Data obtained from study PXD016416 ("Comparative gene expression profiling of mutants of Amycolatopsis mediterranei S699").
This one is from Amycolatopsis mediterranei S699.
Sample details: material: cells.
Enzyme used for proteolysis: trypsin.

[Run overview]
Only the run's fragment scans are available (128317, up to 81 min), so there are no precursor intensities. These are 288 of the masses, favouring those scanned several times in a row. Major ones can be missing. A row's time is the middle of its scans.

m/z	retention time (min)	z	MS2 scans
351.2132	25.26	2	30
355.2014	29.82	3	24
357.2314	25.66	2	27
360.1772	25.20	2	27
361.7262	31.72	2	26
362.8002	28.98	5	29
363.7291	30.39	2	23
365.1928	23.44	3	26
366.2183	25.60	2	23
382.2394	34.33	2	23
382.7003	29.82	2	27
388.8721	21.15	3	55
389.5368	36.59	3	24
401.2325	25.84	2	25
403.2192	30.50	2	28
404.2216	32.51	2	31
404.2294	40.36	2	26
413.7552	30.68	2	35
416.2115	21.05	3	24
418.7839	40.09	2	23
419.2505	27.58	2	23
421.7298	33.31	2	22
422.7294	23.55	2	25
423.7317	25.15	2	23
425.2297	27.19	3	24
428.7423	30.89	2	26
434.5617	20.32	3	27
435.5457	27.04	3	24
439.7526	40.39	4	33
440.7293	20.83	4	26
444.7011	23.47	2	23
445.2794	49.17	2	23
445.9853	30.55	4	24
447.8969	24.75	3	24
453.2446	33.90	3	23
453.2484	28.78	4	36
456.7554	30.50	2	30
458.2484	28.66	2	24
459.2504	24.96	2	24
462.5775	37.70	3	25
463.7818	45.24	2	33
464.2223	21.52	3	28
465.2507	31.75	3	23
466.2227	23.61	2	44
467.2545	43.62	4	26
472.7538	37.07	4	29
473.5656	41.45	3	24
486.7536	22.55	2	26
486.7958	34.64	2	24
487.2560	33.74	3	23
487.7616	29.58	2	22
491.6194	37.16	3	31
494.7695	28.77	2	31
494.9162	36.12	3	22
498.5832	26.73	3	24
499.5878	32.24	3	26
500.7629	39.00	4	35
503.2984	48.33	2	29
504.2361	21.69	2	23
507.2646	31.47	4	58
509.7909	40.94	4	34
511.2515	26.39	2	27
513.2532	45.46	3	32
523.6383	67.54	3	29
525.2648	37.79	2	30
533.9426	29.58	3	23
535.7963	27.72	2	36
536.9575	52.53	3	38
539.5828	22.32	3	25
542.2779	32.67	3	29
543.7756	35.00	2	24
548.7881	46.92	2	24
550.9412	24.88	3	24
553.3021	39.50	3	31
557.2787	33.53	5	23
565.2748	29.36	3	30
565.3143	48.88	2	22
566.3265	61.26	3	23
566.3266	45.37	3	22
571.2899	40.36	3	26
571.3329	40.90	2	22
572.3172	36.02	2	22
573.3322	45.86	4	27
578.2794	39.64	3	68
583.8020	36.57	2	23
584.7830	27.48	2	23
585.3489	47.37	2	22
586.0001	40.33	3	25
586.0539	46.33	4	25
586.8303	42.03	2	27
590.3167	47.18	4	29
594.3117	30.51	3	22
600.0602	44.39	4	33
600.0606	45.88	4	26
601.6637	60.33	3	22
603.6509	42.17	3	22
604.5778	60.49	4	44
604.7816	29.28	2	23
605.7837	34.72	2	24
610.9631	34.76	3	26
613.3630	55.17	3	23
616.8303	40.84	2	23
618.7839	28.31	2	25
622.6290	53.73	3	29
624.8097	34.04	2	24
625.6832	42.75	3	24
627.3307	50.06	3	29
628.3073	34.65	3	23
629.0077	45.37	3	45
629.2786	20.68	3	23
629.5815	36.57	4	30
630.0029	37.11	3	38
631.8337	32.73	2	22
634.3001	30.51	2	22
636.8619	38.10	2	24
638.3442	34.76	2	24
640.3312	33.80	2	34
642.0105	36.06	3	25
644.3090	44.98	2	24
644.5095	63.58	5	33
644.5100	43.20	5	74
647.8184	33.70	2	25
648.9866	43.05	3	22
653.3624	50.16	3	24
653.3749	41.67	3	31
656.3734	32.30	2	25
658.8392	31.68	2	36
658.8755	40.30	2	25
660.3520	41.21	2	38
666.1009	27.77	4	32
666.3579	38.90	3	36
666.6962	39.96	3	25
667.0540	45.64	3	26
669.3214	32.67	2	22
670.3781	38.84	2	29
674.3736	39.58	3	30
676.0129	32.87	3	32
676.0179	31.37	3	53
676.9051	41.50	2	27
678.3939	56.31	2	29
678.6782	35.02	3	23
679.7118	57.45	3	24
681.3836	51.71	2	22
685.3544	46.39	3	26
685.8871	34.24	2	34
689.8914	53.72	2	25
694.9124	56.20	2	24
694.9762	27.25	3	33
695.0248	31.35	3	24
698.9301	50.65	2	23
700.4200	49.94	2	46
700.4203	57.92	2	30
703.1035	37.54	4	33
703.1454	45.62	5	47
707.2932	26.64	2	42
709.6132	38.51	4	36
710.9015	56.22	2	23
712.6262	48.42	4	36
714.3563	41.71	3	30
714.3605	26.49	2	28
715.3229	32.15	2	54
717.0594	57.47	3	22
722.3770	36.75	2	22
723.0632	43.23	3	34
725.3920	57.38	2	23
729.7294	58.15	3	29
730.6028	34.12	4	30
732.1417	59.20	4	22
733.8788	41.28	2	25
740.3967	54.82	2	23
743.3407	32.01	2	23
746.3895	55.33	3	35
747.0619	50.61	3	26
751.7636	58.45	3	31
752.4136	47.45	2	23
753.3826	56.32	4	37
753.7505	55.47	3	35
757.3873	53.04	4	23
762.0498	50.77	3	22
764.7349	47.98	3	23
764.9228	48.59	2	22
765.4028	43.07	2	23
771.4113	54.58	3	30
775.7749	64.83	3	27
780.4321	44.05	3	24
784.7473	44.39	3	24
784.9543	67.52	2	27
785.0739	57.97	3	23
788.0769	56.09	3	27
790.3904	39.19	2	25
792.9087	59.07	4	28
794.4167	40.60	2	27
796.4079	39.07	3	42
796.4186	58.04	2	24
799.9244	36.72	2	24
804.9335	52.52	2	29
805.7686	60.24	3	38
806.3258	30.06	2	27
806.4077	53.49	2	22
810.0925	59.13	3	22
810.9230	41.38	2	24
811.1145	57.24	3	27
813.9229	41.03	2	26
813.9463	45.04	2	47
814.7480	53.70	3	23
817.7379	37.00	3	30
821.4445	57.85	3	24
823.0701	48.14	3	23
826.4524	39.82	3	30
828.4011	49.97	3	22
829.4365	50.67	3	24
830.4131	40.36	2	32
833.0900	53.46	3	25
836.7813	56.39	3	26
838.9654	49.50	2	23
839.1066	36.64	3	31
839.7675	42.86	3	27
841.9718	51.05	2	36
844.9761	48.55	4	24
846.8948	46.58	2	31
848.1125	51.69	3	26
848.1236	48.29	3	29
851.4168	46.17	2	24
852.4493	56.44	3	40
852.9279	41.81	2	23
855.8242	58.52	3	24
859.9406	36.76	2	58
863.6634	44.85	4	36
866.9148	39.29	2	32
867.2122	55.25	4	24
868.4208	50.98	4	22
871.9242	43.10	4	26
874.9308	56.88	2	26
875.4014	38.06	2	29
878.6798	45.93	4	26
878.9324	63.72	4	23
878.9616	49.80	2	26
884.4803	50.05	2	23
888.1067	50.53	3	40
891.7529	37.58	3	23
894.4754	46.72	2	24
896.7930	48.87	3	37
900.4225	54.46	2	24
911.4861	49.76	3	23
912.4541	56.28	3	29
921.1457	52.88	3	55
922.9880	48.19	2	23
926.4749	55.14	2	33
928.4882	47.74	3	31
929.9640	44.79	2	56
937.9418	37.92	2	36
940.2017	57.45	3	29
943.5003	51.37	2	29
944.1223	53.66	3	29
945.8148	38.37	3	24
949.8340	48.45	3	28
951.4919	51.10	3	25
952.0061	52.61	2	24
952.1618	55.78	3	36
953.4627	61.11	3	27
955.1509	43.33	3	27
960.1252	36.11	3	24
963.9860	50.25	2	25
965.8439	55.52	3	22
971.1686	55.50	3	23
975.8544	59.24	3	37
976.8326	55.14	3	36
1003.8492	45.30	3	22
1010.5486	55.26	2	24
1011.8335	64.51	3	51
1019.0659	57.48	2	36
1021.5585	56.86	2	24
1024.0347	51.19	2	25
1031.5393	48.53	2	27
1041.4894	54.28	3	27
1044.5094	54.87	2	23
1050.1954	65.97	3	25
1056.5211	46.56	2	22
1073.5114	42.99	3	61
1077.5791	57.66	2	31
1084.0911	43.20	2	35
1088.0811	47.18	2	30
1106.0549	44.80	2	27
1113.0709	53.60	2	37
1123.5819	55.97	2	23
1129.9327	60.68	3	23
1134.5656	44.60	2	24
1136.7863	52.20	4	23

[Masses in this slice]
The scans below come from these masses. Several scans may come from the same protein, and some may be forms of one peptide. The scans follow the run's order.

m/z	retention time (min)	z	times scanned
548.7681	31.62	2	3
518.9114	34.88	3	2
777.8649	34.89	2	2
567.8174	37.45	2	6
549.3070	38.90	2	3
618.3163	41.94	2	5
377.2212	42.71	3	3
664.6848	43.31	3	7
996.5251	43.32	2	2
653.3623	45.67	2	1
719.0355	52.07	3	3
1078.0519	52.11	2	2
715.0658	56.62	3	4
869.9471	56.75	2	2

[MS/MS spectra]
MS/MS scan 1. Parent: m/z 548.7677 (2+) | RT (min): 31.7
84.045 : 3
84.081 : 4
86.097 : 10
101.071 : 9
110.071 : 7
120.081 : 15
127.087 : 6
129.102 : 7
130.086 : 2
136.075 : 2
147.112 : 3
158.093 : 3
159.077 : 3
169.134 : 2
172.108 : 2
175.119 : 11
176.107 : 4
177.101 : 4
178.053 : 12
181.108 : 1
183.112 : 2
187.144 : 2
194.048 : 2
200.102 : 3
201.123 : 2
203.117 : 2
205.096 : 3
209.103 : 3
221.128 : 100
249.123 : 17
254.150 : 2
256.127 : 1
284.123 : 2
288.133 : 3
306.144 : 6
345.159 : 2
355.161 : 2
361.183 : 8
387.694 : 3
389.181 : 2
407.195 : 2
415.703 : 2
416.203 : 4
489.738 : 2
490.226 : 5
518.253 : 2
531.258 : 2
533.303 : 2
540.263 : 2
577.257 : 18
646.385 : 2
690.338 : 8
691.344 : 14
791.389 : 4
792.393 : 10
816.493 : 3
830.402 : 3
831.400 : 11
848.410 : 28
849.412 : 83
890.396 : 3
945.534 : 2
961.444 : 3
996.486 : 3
Proposed peptide: TFGTLSEGER
Conf.: 99%
Protein: Molybdenum ABC transporter ATPase (RAM_08190, A0A9R0NT07)
Identified fragments:
84.045 Imm-E-H2O
86.097 Imm-L/I
120.081 Imm-F
158.093 y1-NH3+
159.077 internal GT
175.119 y1+
177.101 internal FG-CO
183.112 internal LS-H2O
201.123 internal LS
205.096 internal FG
221.128 a2+
249.123 b2+
288.133 b3-H2O+
306.144 b3+
361.183 y3+
389.181 b4-H2O+
407.195 b4+
415.703 y8-H2O++
490.226 y4+
577.257 y5+
690.338 y6+
791.389 y7+
830.402 y8-H2O+
848.410 y8+

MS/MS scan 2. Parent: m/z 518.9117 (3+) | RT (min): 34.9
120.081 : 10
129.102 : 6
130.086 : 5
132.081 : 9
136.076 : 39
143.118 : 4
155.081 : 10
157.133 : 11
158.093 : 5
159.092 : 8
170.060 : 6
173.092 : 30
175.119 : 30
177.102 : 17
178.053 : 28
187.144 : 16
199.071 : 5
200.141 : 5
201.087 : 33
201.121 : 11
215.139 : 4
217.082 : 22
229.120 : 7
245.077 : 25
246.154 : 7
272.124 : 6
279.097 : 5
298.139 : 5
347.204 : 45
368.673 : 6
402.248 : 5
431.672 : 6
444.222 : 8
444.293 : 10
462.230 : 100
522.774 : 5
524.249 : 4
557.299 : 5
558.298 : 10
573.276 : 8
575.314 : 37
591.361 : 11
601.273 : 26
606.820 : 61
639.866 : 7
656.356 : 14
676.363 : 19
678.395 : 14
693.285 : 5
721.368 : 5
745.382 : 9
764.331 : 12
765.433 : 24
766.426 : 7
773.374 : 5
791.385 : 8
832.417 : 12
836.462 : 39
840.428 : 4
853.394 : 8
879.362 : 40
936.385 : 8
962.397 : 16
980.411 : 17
Proposed peptide: WREEYDTLDTAR
Conf.: 99%
Protein: Molybdenum ABC transporter ATPase (RAM_08190, A0A9R0NT07)
Identified fragments:
136.076 Imm-Y
155.081 internal TA-H2O
158.093 y1-NH3+
159.092 Imm-W
173.092 internal TA
175.119 y1+
187.144 internal TL-CO
199.071 internal DT-H2O
201.121 internal LD-CO
215.139 internal TL
217.082 internal DT
229.120 internal LD
246.154 y2+
279.097 internal YD
347.204 y3+
431.672 b6-NH3++
444.222 y4-H2O+
462.230 y4+
557.299 y5-H2O+
573.276 a4+
575.314 y5+
601.273 b4+
676.363 y6+
764.331 b5+
773.374 y7-H2O+
791.385 y7+
879.362 b6+
962.397 b7-H2O+
980.411 b7+
Further peaks fit a co-eluting peptide: AEASSFGVIR (2+, m/z 518.78): b2+ 201.087, b3+ 272.124, y4+ 444.293, y5+ 591.361, y6+ 678.395, y8+ 836.462

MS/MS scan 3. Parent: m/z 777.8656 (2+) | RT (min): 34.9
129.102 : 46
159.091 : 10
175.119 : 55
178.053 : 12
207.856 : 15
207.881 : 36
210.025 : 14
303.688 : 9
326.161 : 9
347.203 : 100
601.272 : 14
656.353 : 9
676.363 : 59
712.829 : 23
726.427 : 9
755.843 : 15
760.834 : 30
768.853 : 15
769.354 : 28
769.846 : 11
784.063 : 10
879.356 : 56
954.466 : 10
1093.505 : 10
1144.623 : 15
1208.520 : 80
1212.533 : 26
The same neutral mass as scan 2, at another charge and at about the same time. The peaks in common include scan 2's b4+, b6+, y1+, y3+ and y6+.
Proposed peptide: WREEYDTLDTAR
Conf.: 99%
Protein: Molybdenum ABC transporter ATPase (RAM_08190, A0A9R0NT07)
Identified fragments:
159.091 Imm-W
175.119 y1+
326.161 b2-NH3+
347.203 y3+
601.272 b4+
676.363 y6+
768.853 parent-H2O++
769.354 parent-NH3++
879.356 b6+
954.466 y8+
1093.505 b8+
1208.520 b9+
1212.533 y10+

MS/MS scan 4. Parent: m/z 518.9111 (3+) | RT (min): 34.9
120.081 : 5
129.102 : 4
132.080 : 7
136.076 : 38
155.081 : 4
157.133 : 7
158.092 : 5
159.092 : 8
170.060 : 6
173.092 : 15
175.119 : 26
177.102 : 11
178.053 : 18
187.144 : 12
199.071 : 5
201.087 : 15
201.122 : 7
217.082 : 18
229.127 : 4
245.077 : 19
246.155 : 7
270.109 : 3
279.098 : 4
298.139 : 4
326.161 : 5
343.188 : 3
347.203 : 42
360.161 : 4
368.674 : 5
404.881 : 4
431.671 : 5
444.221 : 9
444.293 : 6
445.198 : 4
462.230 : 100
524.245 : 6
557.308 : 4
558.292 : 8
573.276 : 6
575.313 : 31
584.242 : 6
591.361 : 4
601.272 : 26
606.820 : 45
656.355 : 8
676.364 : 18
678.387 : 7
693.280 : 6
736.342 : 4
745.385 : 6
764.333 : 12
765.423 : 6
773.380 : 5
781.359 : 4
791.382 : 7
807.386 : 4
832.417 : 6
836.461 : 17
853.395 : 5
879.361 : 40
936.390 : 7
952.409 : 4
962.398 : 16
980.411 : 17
The same precursor as scan 2 and at about the same time. The peaks in common include scan 2's b7+, y1+, y2+, y3+, y4+, y5+, y6+ and y7+.
Proposed peptide: WREEYDTLDTAR
Conf.: 99%
Protein: Molybdenum ABC transporter ATPase (RAM_08190, A0A9R0NT07)
Identified fragments:
136.076 Imm-Y
155.081 internal TA-H2O
158.092 y1-NH3+
159.092 Imm-W
173.092 internal TA
175.119 y1+
199.071 internal DT-H2O
217.082 internal DT
229.127 y2-NH3+
246.155 y2+
279.098 internal YD
326.161 b2-NH3+
343.188 b2+
347.203 y3+
431.671 b6-NH3++
444.221 y4-H2O+
462.230 y4+
557.308 y5-H2O+
558.292 y5-NH3+
573.276 a4+
575.313 y5+
584.242 b4-NH3+
601.272 b4+
676.364 y6+
736.342 a5+
764.333 b5+
773.380 y7-H2O+
791.382 y7+
879.361 b6+
952.409 a7+
962.398 b7-H2O+
980.411 b7+
Further peaks fit a co-eluting peptide: AEASSFGVIR (2+, m/z 518.78): b2+ 201.087, y4+ 444.293, y5+ 591.361, y6+ 678.387, y7+ 765.423, y8+ 836.461

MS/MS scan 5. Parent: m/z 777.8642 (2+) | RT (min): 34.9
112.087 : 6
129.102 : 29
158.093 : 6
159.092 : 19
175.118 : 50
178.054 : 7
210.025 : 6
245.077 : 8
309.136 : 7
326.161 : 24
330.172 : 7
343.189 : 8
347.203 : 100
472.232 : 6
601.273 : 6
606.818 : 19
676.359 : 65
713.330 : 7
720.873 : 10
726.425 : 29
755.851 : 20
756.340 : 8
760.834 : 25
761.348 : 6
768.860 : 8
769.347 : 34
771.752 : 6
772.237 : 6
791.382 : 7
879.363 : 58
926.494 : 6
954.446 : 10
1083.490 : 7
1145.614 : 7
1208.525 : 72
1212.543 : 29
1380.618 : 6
Same neutral mass as scan 2, at another charge and at about the same time. The peaks in common include that scan's b4+, b6+, y1+, y3+, y6+ and y7+.
Proposed peptide: WREEYDTLDTAR
Conf.: 99%
Protein: Molybdenum ABC transporter ATPase (RAM_08190, A0A9R0NT07)
Identified fragments:
112.087 Imm-R-NH3
158.093 y1-NH3+
159.092 Imm-W
175.118 y1+
326.161 b2-NH3+
330.172 y3-NH3+
343.189 b2+
347.203 y3+
472.232 b3+
601.273 b4+
676.359 y6+
768.860 parent-H2O++
769.347 parent-NH3++
791.382 y7+
879.363 b6+
954.446 y8+
1083.490 y9+
1208.525 b9+
1212.543 y10+
1380.618 b11+

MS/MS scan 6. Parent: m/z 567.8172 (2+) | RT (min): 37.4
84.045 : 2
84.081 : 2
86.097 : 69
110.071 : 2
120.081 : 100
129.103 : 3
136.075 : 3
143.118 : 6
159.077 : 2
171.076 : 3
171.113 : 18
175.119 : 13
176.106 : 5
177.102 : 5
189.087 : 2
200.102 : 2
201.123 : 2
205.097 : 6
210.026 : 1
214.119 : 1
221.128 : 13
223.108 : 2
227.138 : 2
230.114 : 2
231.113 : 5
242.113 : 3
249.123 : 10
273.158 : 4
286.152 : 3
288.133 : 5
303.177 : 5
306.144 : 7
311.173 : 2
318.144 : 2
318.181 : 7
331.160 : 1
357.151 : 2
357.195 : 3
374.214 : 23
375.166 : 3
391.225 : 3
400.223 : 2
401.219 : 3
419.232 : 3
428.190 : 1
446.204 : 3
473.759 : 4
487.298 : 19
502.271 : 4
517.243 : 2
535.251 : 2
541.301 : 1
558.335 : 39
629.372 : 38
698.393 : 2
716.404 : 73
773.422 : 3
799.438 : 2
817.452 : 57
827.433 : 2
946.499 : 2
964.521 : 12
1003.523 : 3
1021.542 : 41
Proposed peptide: IGFTSAAIAQR
Conf.: 99%
Protein: Molybdenum ABC transporter ATPase (RAM_08190, A0A9R0NT07)
Identified fragments:
84.045 Imm-Q-NH3
86.097 Imm-L/I
120.081 Imm-F
143.118 a2+
159.077 internal SA
171.076 internal TS-H2O
171.113 b2+
175.119 y1+
177.102 internal GF-CO
189.087 internal TS
200.102 internal AQ
205.097 internal GF
221.128 internal FT-CO
230.114 internal SAA
231.113 internal FT-H2O
249.123 internal FT
286.152 y2-NH3+
288.133 internal GFT-H2O
303.177 y2+
306.144 internal GFT
318.181 b3+
331.160 internal TSAA
374.214 y3+
400.223 y8-H2O++
401.219 b4-H2O+
419.232 b4+
473.759 y9-H2O++
487.298 y4+
502.271 y10-H2O++
558.335 y5+
629.372 y6+
698.393 y7-H2O+
716.404 y7+
799.438 y8-H2O+
817.452 y8+
964.521 y9+
1003.523 y10-H2O+
1021.542 y10+

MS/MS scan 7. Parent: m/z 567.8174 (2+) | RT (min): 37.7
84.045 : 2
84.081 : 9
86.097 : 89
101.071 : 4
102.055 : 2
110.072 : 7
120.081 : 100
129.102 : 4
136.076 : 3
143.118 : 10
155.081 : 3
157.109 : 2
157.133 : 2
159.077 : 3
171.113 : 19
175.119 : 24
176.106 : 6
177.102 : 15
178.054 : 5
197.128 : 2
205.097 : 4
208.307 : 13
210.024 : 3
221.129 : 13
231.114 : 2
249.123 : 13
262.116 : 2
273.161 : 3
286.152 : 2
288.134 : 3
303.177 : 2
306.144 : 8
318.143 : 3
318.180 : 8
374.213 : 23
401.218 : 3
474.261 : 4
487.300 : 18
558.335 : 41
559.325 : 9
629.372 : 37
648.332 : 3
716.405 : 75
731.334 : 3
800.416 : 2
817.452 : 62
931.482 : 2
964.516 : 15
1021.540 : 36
Same precursor as scan 6 and at about the same time. The peaks in common include that scan's y3+, y4+, y5+, y6+, y7+, y8+, y9+ and y10+.
Proposed peptide: IGFTSAAIAQR
Conf.: 99%
Protein: Molybdenum ABC transporter ATPase (RAM_08190, A0A9R0NT07)
Identified fragments:
84.045 Imm-Q-NH3
86.097 Imm-L/I
101.071 Imm-Q
120.081 Imm-F
143.118 a2+
157.109 y1-H2O+
159.077 internal SA
171.113 b2+
175.119 y1+
177.102 internal GF-CO
205.097 internal GF
221.129 internal FT-CO
231.114 internal FT-H2O
249.123 internal FT
286.152 y2-NH3+
288.134 internal GFT-H2O
303.177 y2+
306.144 internal GFT
318.180 b3+
374.213 y3+
401.218 b4-H2O+
487.300 y4+
558.335 y5+
629.372 y6+
648.332 b7+
716.405 y7+
817.452 y8+
964.516 y9+
1021.540 y10+

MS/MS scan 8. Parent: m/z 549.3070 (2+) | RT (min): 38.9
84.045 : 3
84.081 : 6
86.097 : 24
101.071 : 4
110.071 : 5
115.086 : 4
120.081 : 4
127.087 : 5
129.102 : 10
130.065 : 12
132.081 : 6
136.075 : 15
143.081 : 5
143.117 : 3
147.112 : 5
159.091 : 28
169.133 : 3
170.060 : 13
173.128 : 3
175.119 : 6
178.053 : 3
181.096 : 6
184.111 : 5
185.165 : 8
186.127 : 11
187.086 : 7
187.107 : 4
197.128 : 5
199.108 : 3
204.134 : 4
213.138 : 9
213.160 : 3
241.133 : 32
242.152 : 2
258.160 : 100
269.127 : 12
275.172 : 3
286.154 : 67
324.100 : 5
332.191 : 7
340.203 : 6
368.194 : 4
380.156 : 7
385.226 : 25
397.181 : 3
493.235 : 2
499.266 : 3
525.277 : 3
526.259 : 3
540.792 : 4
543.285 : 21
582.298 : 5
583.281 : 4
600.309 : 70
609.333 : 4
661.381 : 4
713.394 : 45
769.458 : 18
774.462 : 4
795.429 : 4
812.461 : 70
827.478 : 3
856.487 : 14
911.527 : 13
Proposed peptide: WVVLGPNGAGK
Conf.: 99%
Protein: Molybdenum ABC transporter ATPase (RAM_08190, A0A9R0NT07)
Identified fragments:
84.081 Imm-K-NH3
86.097 Imm-L/I
129.102 y1-H2O+
147.112 y1+
159.091 Imm-W
185.165 internal VL-CO
187.107 y2-NH3+
204.134 y2+
213.160 internal VL
258.160 a2+
275.172 y3+
286.154 b2+
332.191 y4+
385.226 b3+
397.181 internal PNGAG
526.259 y6-NH3+
540.792 parent-NH3++
543.285 y6+
583.281 y7-NH3+
600.309 y7+
713.394 y8+
795.429 y9-NH3+
812.461 y9+
911.527 y10+

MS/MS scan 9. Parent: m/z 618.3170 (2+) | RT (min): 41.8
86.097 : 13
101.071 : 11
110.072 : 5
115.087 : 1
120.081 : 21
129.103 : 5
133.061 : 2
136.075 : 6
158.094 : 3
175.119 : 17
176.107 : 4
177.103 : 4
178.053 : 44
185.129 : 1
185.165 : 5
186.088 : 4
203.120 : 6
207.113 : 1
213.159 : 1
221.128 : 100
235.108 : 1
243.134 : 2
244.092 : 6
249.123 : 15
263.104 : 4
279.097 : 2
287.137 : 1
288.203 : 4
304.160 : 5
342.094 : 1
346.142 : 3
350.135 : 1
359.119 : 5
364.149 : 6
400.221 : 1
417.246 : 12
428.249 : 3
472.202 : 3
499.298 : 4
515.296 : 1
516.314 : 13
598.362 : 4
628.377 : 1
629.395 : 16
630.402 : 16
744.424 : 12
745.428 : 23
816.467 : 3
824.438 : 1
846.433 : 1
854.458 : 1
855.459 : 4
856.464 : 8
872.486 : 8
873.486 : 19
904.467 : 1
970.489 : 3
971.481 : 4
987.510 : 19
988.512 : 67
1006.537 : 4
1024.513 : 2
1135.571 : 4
Proposed peptide: TFDQDLVLER
Conf.: 99%
Protein: Molybdenum ABC transporter ATPase (RAM_08190, A0A9R0NT07)
Identified fragments:
86.097 Imm-L/I
101.071 Imm-Q
120.081 Imm-F
158.094 y1-NH3+
175.119 y1+
185.165 internal LV-CO
213.159 internal LV
221.128 a2+
235.108 internal FD-CO
243.134 internal LE
244.092 internal DQ
249.123 b2+
263.104 internal FD
287.137 y2-NH3+
304.160 y2+
346.142 b3-H2O+
359.119 internal DQD
364.149 b3+
400.221 y3-NH3+
417.246 y3+
472.202 internal DQDL
516.314 y4+
629.395 y5+
744.424 y6+
855.459 y7-NH3+
872.486 y7+
970.489 y8-NH3+
987.510 y8+

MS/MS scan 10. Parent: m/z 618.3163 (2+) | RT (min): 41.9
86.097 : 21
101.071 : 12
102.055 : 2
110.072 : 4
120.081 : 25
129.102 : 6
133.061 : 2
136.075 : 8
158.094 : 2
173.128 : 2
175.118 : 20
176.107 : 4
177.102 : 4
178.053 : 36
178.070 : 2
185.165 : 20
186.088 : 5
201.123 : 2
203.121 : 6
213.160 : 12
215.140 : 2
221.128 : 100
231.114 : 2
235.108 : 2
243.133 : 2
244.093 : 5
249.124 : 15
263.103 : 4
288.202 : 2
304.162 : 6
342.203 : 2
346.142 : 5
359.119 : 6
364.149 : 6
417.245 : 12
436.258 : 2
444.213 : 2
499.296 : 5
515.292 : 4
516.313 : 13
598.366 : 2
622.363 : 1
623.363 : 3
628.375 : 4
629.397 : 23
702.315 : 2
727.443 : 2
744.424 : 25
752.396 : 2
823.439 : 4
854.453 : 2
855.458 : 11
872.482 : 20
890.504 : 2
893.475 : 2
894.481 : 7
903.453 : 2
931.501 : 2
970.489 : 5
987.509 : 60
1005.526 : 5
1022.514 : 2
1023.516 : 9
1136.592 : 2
The same precursor as scan 9 and at about the same time. The peaks in common include scan 9's y1+, y2+, y3+, y4+, y5+, y6+, y7+ and y8+.
Proposed peptide: TFDQDLVLER
Conf.: 99%
Protein: Molybdenum ABC transporter ATPase (RAM_08190, A0A9R0NT07)
Identified fragments:
86.097 Imm-L/I
101.071 Imm-Q
102.055 Imm-E
120.081 Imm-F
158.094 y1-NH3+
175.118 y1+
185.165 internal LV-CO
213.160 internal LV
215.140 internal LE-CO
221.128 a2+
231.114 b2-H2O+
235.108 internal FD-CO
243.133 internal LE
244.093 internal DQ
249.124 b2+
263.103 internal FD
304.162 y2+
342.203 internal VLE
346.142 b3-H2O+
359.119 internal DQD
364.149 b3+
417.245 y3+
516.313 y4+
629.397 y5+
702.315 b6-H2O+
744.424 y6+
855.458 y7-NH3+
872.482 y7+
970.489 y8-NH3+
987.509 y8+

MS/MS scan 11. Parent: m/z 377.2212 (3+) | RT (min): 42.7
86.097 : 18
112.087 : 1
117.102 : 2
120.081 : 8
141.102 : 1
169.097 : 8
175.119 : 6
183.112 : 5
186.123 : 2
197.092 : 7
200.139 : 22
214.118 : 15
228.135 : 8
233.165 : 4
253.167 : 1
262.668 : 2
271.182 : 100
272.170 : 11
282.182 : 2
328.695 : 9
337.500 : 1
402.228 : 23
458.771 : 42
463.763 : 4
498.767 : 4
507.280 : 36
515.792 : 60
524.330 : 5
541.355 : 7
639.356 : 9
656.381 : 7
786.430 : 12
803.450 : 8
Proposed peptide: VNIFDLRPR
Conf.: 99%
Protein: Molybdenum ABC transporter ATPase (RAM_08190, A0A9R0NT07)
Identified fragments:
86.097 Imm-L/I
112.087 Imm-R-NH3
120.081 Imm-F
175.119 y1+
186.123 a2+
197.092 b2-NH3+
200.139 internal NI-CO
214.118 b2+
228.135 internal NI
262.668 y4-NH3++
271.182 y4++
272.170 y2+
328.695 y5++
402.228 y6++
458.771 y7++
507.280 y8-NH3++
515.792 y8++
524.330 y4-NH3+
541.355 y4+
639.356 y5-NH3+
656.381 y5+
786.430 y6-NH3+
803.450 y6+

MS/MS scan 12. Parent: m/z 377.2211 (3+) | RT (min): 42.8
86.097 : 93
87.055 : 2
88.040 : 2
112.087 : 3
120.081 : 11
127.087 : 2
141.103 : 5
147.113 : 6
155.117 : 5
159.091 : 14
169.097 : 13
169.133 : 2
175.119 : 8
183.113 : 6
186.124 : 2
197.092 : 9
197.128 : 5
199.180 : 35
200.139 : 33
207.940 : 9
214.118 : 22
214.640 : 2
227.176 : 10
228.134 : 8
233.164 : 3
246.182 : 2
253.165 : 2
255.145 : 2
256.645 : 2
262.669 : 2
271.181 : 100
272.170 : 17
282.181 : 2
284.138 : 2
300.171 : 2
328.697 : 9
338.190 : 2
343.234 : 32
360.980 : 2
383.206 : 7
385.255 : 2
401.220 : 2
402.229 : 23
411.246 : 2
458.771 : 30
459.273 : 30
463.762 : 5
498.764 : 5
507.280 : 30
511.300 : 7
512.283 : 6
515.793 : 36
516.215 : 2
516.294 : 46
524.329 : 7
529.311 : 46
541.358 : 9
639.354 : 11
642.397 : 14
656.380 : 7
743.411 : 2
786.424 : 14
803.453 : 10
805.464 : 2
Same precursor as scan 11 and at about the same time. Shared peaks include that scan's y4+, y4++, y5+, y5++, y6+, y6++, y7++ and y8++.
Proposed peptide: VNIFDLRPR
Conf.: 99%
Protein: Molybdenum ABC transporter ATPase (RAM_08190, A0A9R0NT07)
Identified fragments:
86.097 Imm-L/I
87.055 Imm-N
88.040 Imm-D
112.087 Imm-R-NH3
120.081 Imm-F
175.119 y1+
186.124 a2+
197.092 b2-NH3+
200.139 internal NI-CO
214.118 b2+
214.640 y3++
228.134 internal NI
255.145 y2-NH3+
262.669 y4-NH3++
271.181 y4++
272.170 y2+
328.697 y5++
402.229 y6++
411.246 y3-NH3+
458.771 y7++
459.273 y7++ isotope
507.280 y8-NH3++
515.793 y8++
516.294 y8++ isotope
524.329 y4-NH3+
541.358 y4+
639.354 y5-NH3+
656.380 y5+
786.424 y6-NH3+
803.453 y6+

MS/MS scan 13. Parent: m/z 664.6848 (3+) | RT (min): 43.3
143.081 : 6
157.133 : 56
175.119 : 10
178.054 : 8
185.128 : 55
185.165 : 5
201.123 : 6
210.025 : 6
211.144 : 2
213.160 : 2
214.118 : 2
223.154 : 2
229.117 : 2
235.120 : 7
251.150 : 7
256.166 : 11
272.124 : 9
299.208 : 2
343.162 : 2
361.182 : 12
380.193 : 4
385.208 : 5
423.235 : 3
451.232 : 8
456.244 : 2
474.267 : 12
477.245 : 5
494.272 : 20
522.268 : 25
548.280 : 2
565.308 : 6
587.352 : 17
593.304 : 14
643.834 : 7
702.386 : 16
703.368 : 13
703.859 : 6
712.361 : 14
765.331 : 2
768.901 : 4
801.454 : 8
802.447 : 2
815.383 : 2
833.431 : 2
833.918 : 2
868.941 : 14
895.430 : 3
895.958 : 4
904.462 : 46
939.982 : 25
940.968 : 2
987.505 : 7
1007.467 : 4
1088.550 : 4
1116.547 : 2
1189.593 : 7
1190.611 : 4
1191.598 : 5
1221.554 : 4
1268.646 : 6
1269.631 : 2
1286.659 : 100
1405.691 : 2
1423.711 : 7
Proposed peptide: LAAAELHPTTGEVDLLGER
Conf.: 99%
Protein: Molybdenum ABC transporter ATPase (RAM_08190, A0A9R0NT07)
Identified fragments:
143.081 internal AA
157.133 a2+
175.119 y1+
185.128 b2+
201.123 internal EV-CO
214.118 internal AAA
223.154 internal LH-CO
229.117 internal EV
235.120 internal HP
251.150 internal LH
256.166 b3+
272.124 internal AAE
343.162 internal AAAE
361.182 y3+
380.193 internal ELH
385.208 internal AAEL
451.232 internal AELH
456.244 b5+
474.267 y4+
477.245 internal ELHP
494.272 b10-H2O++
587.352 y5+
643.834 y12++
702.386 y6+
703.859 y13-NH3++
712.361 y13++
768.901 y14++
801.454 y7+
833.431 y15++
868.941 y16++
895.958 y17-NH3++
904.462 y17++
939.982 y18++
987.505 y9+
1088.550 y10+
1189.593 y11+
1191.598 b12+
1268.646 y12-H2O+
1269.631 y12-NH3+
1286.659 y12+
1405.691 b14+
1423.711 y13+

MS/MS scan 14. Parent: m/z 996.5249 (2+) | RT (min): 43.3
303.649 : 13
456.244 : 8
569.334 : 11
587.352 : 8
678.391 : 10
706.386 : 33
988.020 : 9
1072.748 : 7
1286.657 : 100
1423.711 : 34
Same neutral mass as scan 13, at another charge and at about the same time. Recurring here: scan 13's b5+, y5+, y12+ and y13+.
Proposed peptide: LAAAELHPTTGEVDLLGER
Conf.: 60%
Next best: anything else (40%)
Protein: Molybdenum ABC transporter ATPase (RAM_08190, A0A9R0NT07), if the peptide is right
Identified fragments:
456.244 b5+
569.334 b6+
587.352 y5+
678.391 a7+
706.386 b7+
1286.657 y12+
1423.711 y13+

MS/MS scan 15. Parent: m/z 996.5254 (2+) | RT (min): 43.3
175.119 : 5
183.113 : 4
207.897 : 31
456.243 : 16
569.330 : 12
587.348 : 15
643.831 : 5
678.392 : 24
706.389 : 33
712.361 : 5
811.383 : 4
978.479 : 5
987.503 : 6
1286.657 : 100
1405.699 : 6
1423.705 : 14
The same neutral mass as scan 13, in a different charge state and at about the same time. Shared peaks include that scan's b14+, y1+, y5+, y9+, y12+, y12++, y13+ and y13++.
Proposed peptide: LAAAELHPTTGEVDLLGER
Conf.: 90%
Protein: Molybdenum ABC transporter ATPase (RAM_08190, A0A9R0NT07)
Identified fragments:
175.119 y1+
456.243 b5+
569.330 b6+
587.348 y5+
643.831 y12++
678.392 a7+
706.389 b7+
712.361 y13++
987.503 y9+
1286.657 y12+
1405.699 b14+
1423.705 y13+

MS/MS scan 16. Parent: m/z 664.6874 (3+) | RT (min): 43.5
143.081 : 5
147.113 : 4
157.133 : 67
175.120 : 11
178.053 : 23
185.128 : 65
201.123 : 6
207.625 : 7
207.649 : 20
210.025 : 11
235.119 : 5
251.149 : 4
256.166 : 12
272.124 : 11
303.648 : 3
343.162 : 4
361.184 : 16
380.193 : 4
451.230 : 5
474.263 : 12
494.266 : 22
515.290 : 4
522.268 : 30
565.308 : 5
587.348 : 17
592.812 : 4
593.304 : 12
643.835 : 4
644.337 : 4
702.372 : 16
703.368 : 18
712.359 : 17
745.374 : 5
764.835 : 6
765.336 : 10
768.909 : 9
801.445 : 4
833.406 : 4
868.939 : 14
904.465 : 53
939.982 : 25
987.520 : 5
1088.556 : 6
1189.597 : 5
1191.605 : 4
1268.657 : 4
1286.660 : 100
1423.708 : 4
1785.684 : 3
Same neutral mass as scan 15, in a different charge state and at about the same time. Recurring here: scan 15's y1+, y5+, y9+, y12+, y12++, y13+ and y13++.
Proposed peptide: LAAAELHPTTGEVDLLGER
Conf.: 99%
Protein: Molybdenum ABC transporter ATPase (RAM_08190, A0A9R0NT07)
Identified fragments:
143.081 internal AA
157.133 a2+
175.120 y1+
185.128 b2+
235.119 internal HP
251.149 internal LH
256.166 b3+
272.124 internal AAE
343.162 internal AAAE
361.184 y3+
380.193 internal ELH
451.230 internal AELH
474.263 y4+
494.266 y9++
587.348 y5+
643.835 y12++
644.337 y12++ isotope
702.372 y6+
703.368 y13-H2O++
712.359 y13++
768.909 y14++
801.445 y7+
868.939 y16++
904.465 y17++
939.982 y18++
987.520 y9+
1088.556 y10+
1189.597 y11+
1191.605 b12+
1268.657 y12-H2O+
1286.660 y12+
1423.708 y13+

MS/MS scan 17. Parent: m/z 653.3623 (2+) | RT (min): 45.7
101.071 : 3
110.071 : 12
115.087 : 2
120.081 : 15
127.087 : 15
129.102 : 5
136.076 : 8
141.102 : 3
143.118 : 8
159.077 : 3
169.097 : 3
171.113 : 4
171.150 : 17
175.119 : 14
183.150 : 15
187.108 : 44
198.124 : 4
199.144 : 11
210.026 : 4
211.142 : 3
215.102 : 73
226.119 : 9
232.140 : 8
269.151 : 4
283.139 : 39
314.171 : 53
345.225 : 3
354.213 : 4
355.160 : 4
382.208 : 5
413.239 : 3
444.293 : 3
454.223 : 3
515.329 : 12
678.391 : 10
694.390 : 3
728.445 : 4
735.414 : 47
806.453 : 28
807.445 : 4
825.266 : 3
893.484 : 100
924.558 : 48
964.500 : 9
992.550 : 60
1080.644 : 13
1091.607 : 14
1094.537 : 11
Proposed peptide: DVVVSAGYAVLGR
Conf.: 99%
Protein: Molybdenum ABC transporter ATPase (RAM_08190, A0A9R0NT07)
Identified fragments:
136.076 Imm-Y
143.118 internal AV-CO
159.077 internal SA
171.113 internal AV
171.150 internal VV-CO
175.119 y1+
187.108 a2+
199.144 internal VV
215.102 b2+
232.140 y2+
314.171 b3+
345.225 y3+
413.239 b4+
444.293 y4+
515.329 y5+
678.391 y6+
735.414 y7+
806.453 y8+
893.484 y9+
992.550 y10+

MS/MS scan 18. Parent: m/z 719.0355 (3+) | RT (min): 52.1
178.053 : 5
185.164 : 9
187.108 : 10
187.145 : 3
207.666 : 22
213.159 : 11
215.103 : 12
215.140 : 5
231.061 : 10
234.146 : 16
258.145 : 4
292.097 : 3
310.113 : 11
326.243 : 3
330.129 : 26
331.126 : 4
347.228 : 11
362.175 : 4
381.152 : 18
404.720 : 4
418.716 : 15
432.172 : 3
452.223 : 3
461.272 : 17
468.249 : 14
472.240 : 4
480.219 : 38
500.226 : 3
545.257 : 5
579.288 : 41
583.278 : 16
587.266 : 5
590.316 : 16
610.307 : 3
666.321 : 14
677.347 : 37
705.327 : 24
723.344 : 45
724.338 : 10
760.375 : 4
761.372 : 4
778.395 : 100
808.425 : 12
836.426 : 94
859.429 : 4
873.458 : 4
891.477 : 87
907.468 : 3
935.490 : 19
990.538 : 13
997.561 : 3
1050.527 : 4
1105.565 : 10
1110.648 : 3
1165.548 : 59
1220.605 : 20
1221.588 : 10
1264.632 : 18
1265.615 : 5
Proposed peptide: DGHAVVSGLVDDVITSENLSK
Conf.: 99%
Protein: Molybdenum ABC transporter ATPase (RAM_08190, A0A9R0NT07)
Identified fragments:
185.164 internal LV-CO
187.108 internal VS
187.145 internal IT-CO
213.159 internal LV
215.103 internal VD
215.140 internal IT
231.061 internal DD
234.146 y2+
258.145 internal SGL
310.113 b3+
330.129 internal VDD
331.126 internal SEN
347.228 y3+
362.175 b8++
381.152 b4+
418.716 b9++
432.172 internal TSEN
452.223 a5+
461.272 y4+
468.249 b10++
480.219 b5+
579.288 b6+
583.278 b12++
590.316 y5+
666.321 b7+
677.347 y6+
705.327 b8-H2O+
723.344 b8+
760.375 y7-H2O+
761.372 y7-NH3+
778.395 y7+
836.426 b9+
873.458 y8-H2O+
891.477 y8+
935.490 b10+
990.538 y9+
1050.527 b11+
1105.565 y10+
1165.548 b12+
1220.605 y11+
1264.632 b13+

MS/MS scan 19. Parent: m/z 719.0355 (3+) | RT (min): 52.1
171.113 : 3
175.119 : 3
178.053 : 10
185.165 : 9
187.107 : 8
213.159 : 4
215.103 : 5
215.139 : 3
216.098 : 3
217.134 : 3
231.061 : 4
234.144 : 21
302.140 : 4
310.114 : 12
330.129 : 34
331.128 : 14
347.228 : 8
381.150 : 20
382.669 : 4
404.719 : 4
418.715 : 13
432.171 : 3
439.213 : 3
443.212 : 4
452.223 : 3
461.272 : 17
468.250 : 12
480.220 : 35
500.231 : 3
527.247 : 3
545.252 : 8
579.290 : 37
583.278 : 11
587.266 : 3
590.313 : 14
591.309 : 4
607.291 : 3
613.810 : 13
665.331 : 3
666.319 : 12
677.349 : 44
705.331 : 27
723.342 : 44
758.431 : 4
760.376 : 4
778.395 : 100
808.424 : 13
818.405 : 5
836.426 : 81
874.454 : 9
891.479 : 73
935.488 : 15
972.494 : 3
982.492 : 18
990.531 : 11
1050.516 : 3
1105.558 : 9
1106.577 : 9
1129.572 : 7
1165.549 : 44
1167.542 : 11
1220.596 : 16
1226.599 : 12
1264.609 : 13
Same precursor as scan 18 and at about the same time. Shared peaks include scan 18's y4+, y5+, y6+, y7+, y8+, y9+, y10+ and y11+.
Proposed peptide: DGHAVVSGLVDDVITSENLSK
Conf.: 99%
Protein: Molybdenum ABC transporter ATPase (RAM_08190, A0A9R0NT07)
Identified fragments:
171.113 internal AV
185.165 internal LV-CO
187.107 internal VS
213.159 internal LV
215.103 internal VD
215.139 internal IT
231.061 internal DD
234.144 y2+
310.114 b3+
330.129 internal VDD
347.228 y3+
381.150 b4+
418.715 b9++
432.171 internal TSEN
443.212 internal LVDD
452.223 a5+
461.272 y4+
468.250 b10++
480.220 b5+
579.290 b6+
583.278 b12++
590.313 y5+
666.319 b7+
677.349 y6+
705.331 b8-H2O+
723.342 b8+
760.376 y7-H2O+
778.395 y7+
808.424 a9+
818.405 b9-H2O+
836.426 b9+
874.454 y8-NH3+
891.479 y8+
935.488 b10+
990.531 y9+
1050.516 b11+
1105.558 y10+
1165.549 b12+
1220.596 y11+
1264.609 b13+

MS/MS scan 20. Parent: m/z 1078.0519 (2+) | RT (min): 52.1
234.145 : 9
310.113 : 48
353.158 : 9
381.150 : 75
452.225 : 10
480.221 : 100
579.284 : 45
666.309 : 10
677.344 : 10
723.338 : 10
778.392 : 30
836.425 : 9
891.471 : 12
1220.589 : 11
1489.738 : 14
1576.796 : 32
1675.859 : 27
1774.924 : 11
Same neutral mass as scan 18, at another charge and at about the same time. Recurring here: scan 18's b7+, b8+, b9+, y2+, y6+, y7+, y8+ and y11+.
Proposed peptide: DGHAVVSGLVDDVITSENLSK
Conf.: 99%
Protein: Molybdenum ABC transporter ATPase (RAM_08190, A0A9R0NT07)
Identified fragments:
234.145 y2+
310.113 b3+
381.150 b4+
452.225 a5+
480.221 b5+
579.284 b6+
666.309 b7+
677.344 y6+
723.338 b8+
778.392 y7+
836.425 b9+
891.471 y8+
1220.589 y11+
1576.796 y15+
1675.859 y16+
1774.924 y17+

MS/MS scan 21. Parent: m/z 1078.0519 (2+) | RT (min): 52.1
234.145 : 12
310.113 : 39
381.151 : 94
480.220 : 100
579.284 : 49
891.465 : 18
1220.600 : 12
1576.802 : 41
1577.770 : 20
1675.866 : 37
Same precursor as scan 20 and at about the same time. The peaks in common include scan 20's b4+, b5+, b6+, y2+, y8+, y11+, y15+ and y16+.
Proposed peptide: DGHAVVSGLVDDVITSENLSK
Conf.: 90%
Protein: Molybdenum ABC transporter ATPase (RAM_08190, A0A9R0NT07)
Identified fragments:
234.145 y2+
310.113 b3+
381.151 b4+
480.220 b5+
579.284 b6+
891.465 y8+
1220.600 y11+
1576.802 y15+
1675.866 y16+

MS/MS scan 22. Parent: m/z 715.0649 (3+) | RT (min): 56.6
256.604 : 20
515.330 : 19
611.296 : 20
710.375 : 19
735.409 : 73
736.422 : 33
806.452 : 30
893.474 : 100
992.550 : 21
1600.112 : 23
Against scan 17, this peptide measures about 837.46 Da heavier. Recurring here: that scan's y5+, y7+, y8+, y9+ and y10+.
Proposed peptide: VPGDELVKDVVVSAGYAVLGR
Conf.: 90%
Protein: Molybdenum ABC transporter ATPase (RAM_08190, A0A9R0NT07)
Identified fragments:
515.330 y5+
611.296 b6+
710.375 b7+
735.409 y7+
806.452 y8+
893.474 y9+
992.550 y10+

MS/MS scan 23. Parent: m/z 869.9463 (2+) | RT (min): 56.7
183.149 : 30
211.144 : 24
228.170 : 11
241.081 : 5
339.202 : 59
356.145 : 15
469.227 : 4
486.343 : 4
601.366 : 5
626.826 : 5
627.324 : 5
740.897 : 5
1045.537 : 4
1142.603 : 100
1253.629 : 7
Proposed peptide: [Acetyl]-SEPIQPSELDDLVVR
Conf.: 99%
Protein: Molybdenum ABC transporter ATPase (RAM_08190, A0A9R0NT07)
Identified fragments:
183.149 internal PI-CO
211.144 internal PI
241.081 b2-H2O+
339.202 internal PIQ
356.145 b3+
469.227 b4+
486.343 y4+
601.366 y5+
626.826 y11-H2O++
627.324 y11-NH3++
740.897 y13++
1142.603 y10+
1253.629 y11-NH3+

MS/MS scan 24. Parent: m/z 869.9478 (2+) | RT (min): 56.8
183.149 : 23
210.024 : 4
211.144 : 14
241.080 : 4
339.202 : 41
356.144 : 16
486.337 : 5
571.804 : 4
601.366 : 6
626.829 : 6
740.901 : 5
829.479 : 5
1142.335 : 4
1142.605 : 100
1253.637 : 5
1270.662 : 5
The same precursor as scan 23 and at about the same time. Recurring here: that scan's b3+, y4+, y5+, y10+ and y13++.
Proposed peptide: [Acetyl]-SEPIQPSELDDLVVR
Conf.: 99%
Protein: Molybdenum ABC transporter ATPase (RAM_08190, A0A9R0NT07)
Identified fragments:
183.149 internal PI-CO
211.144 internal PI
241.080 b2-H2O+
339.202 internal PIQ
356.144 b3+
486.337 y4+
571.804 y10++
601.366 y5+
626.829 y11-H2O++
740.901 y13++
829.479 y7+
1142.605 y10+
1253.637 y11-NH3+
1270.662 y11+

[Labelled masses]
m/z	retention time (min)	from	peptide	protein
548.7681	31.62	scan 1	TFGTLSEGER	Molybdenum ABC transporter ATPase (A0A9R0NT07)
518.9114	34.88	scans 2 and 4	WREEYDTLDTAR	Molybdenum ABC transporter ATPase (A0A9R0NT07)
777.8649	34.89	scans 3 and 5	WREEYDTLDTAR	Molybdenum ABC transporter ATPase (A0A9R0NT07)
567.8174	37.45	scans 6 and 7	IGFTSAAIAQR	Molybdenum ABC transporter ATPase (A0A9R0NT07)
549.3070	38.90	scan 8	WVVLGPNGAGK	Molybdenum ABC transporter ATPase (A0A9R0NT07)
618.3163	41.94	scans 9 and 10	TFDQDLVLER	Molybdenum ABC transporter ATPase (A0A9R0NT07)
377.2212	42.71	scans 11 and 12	VNIFDLRPR	Molybdenum ABC transporter ATPase (A0A9R0NT07)
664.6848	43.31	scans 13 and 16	LAAAELHPTTGEVDLLGER	Molybdenum ABC transporter ATPase (A0A9R0NT07)
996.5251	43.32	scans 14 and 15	LAAAELHPTTGEVDLLGER	Molybdenum ABC transporter ATPase (A0A9R0NT07)
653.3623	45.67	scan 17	DVVVSAGYAVLGR	Molybdenum ABC transporter ATPase (A0A9R0NT07)
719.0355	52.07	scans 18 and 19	DGHAVVSGLVDDVITSENLSK	Molybdenum ABC transporter ATPase (A0A9R0NT07)
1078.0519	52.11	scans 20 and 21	DGHAVVSGLVDDVITSENLSK	Molybdenum ABC transporter ATPase (A0A9R0NT07)
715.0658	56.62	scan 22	VPGDELVKDVVVSAGYAVLGR	Molybdenum ABC transporter ATPase (A0A9R0NT07)
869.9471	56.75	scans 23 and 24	[Acetyl]-SEPIQPSELDDLVVR	Molybdenum ABC transporter ATPase (A0A9R0NT07)

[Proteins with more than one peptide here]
- Scans 1, 2, 3, 4, 5, 6, 7, 8, 9, 10, 11, 12, 13, 15, 16, 17, 18, 19, 20, 21, 22, 23 and 24: 11 peptides of Molybdenum ABC transporter ATPase (RAM_08190, A0A9R0NT07). These scans cover residues 2-16, 43-53, 59-77, 81-133, 150-159 and 230-260 of its 270 residues. Scan 14 may belong here too.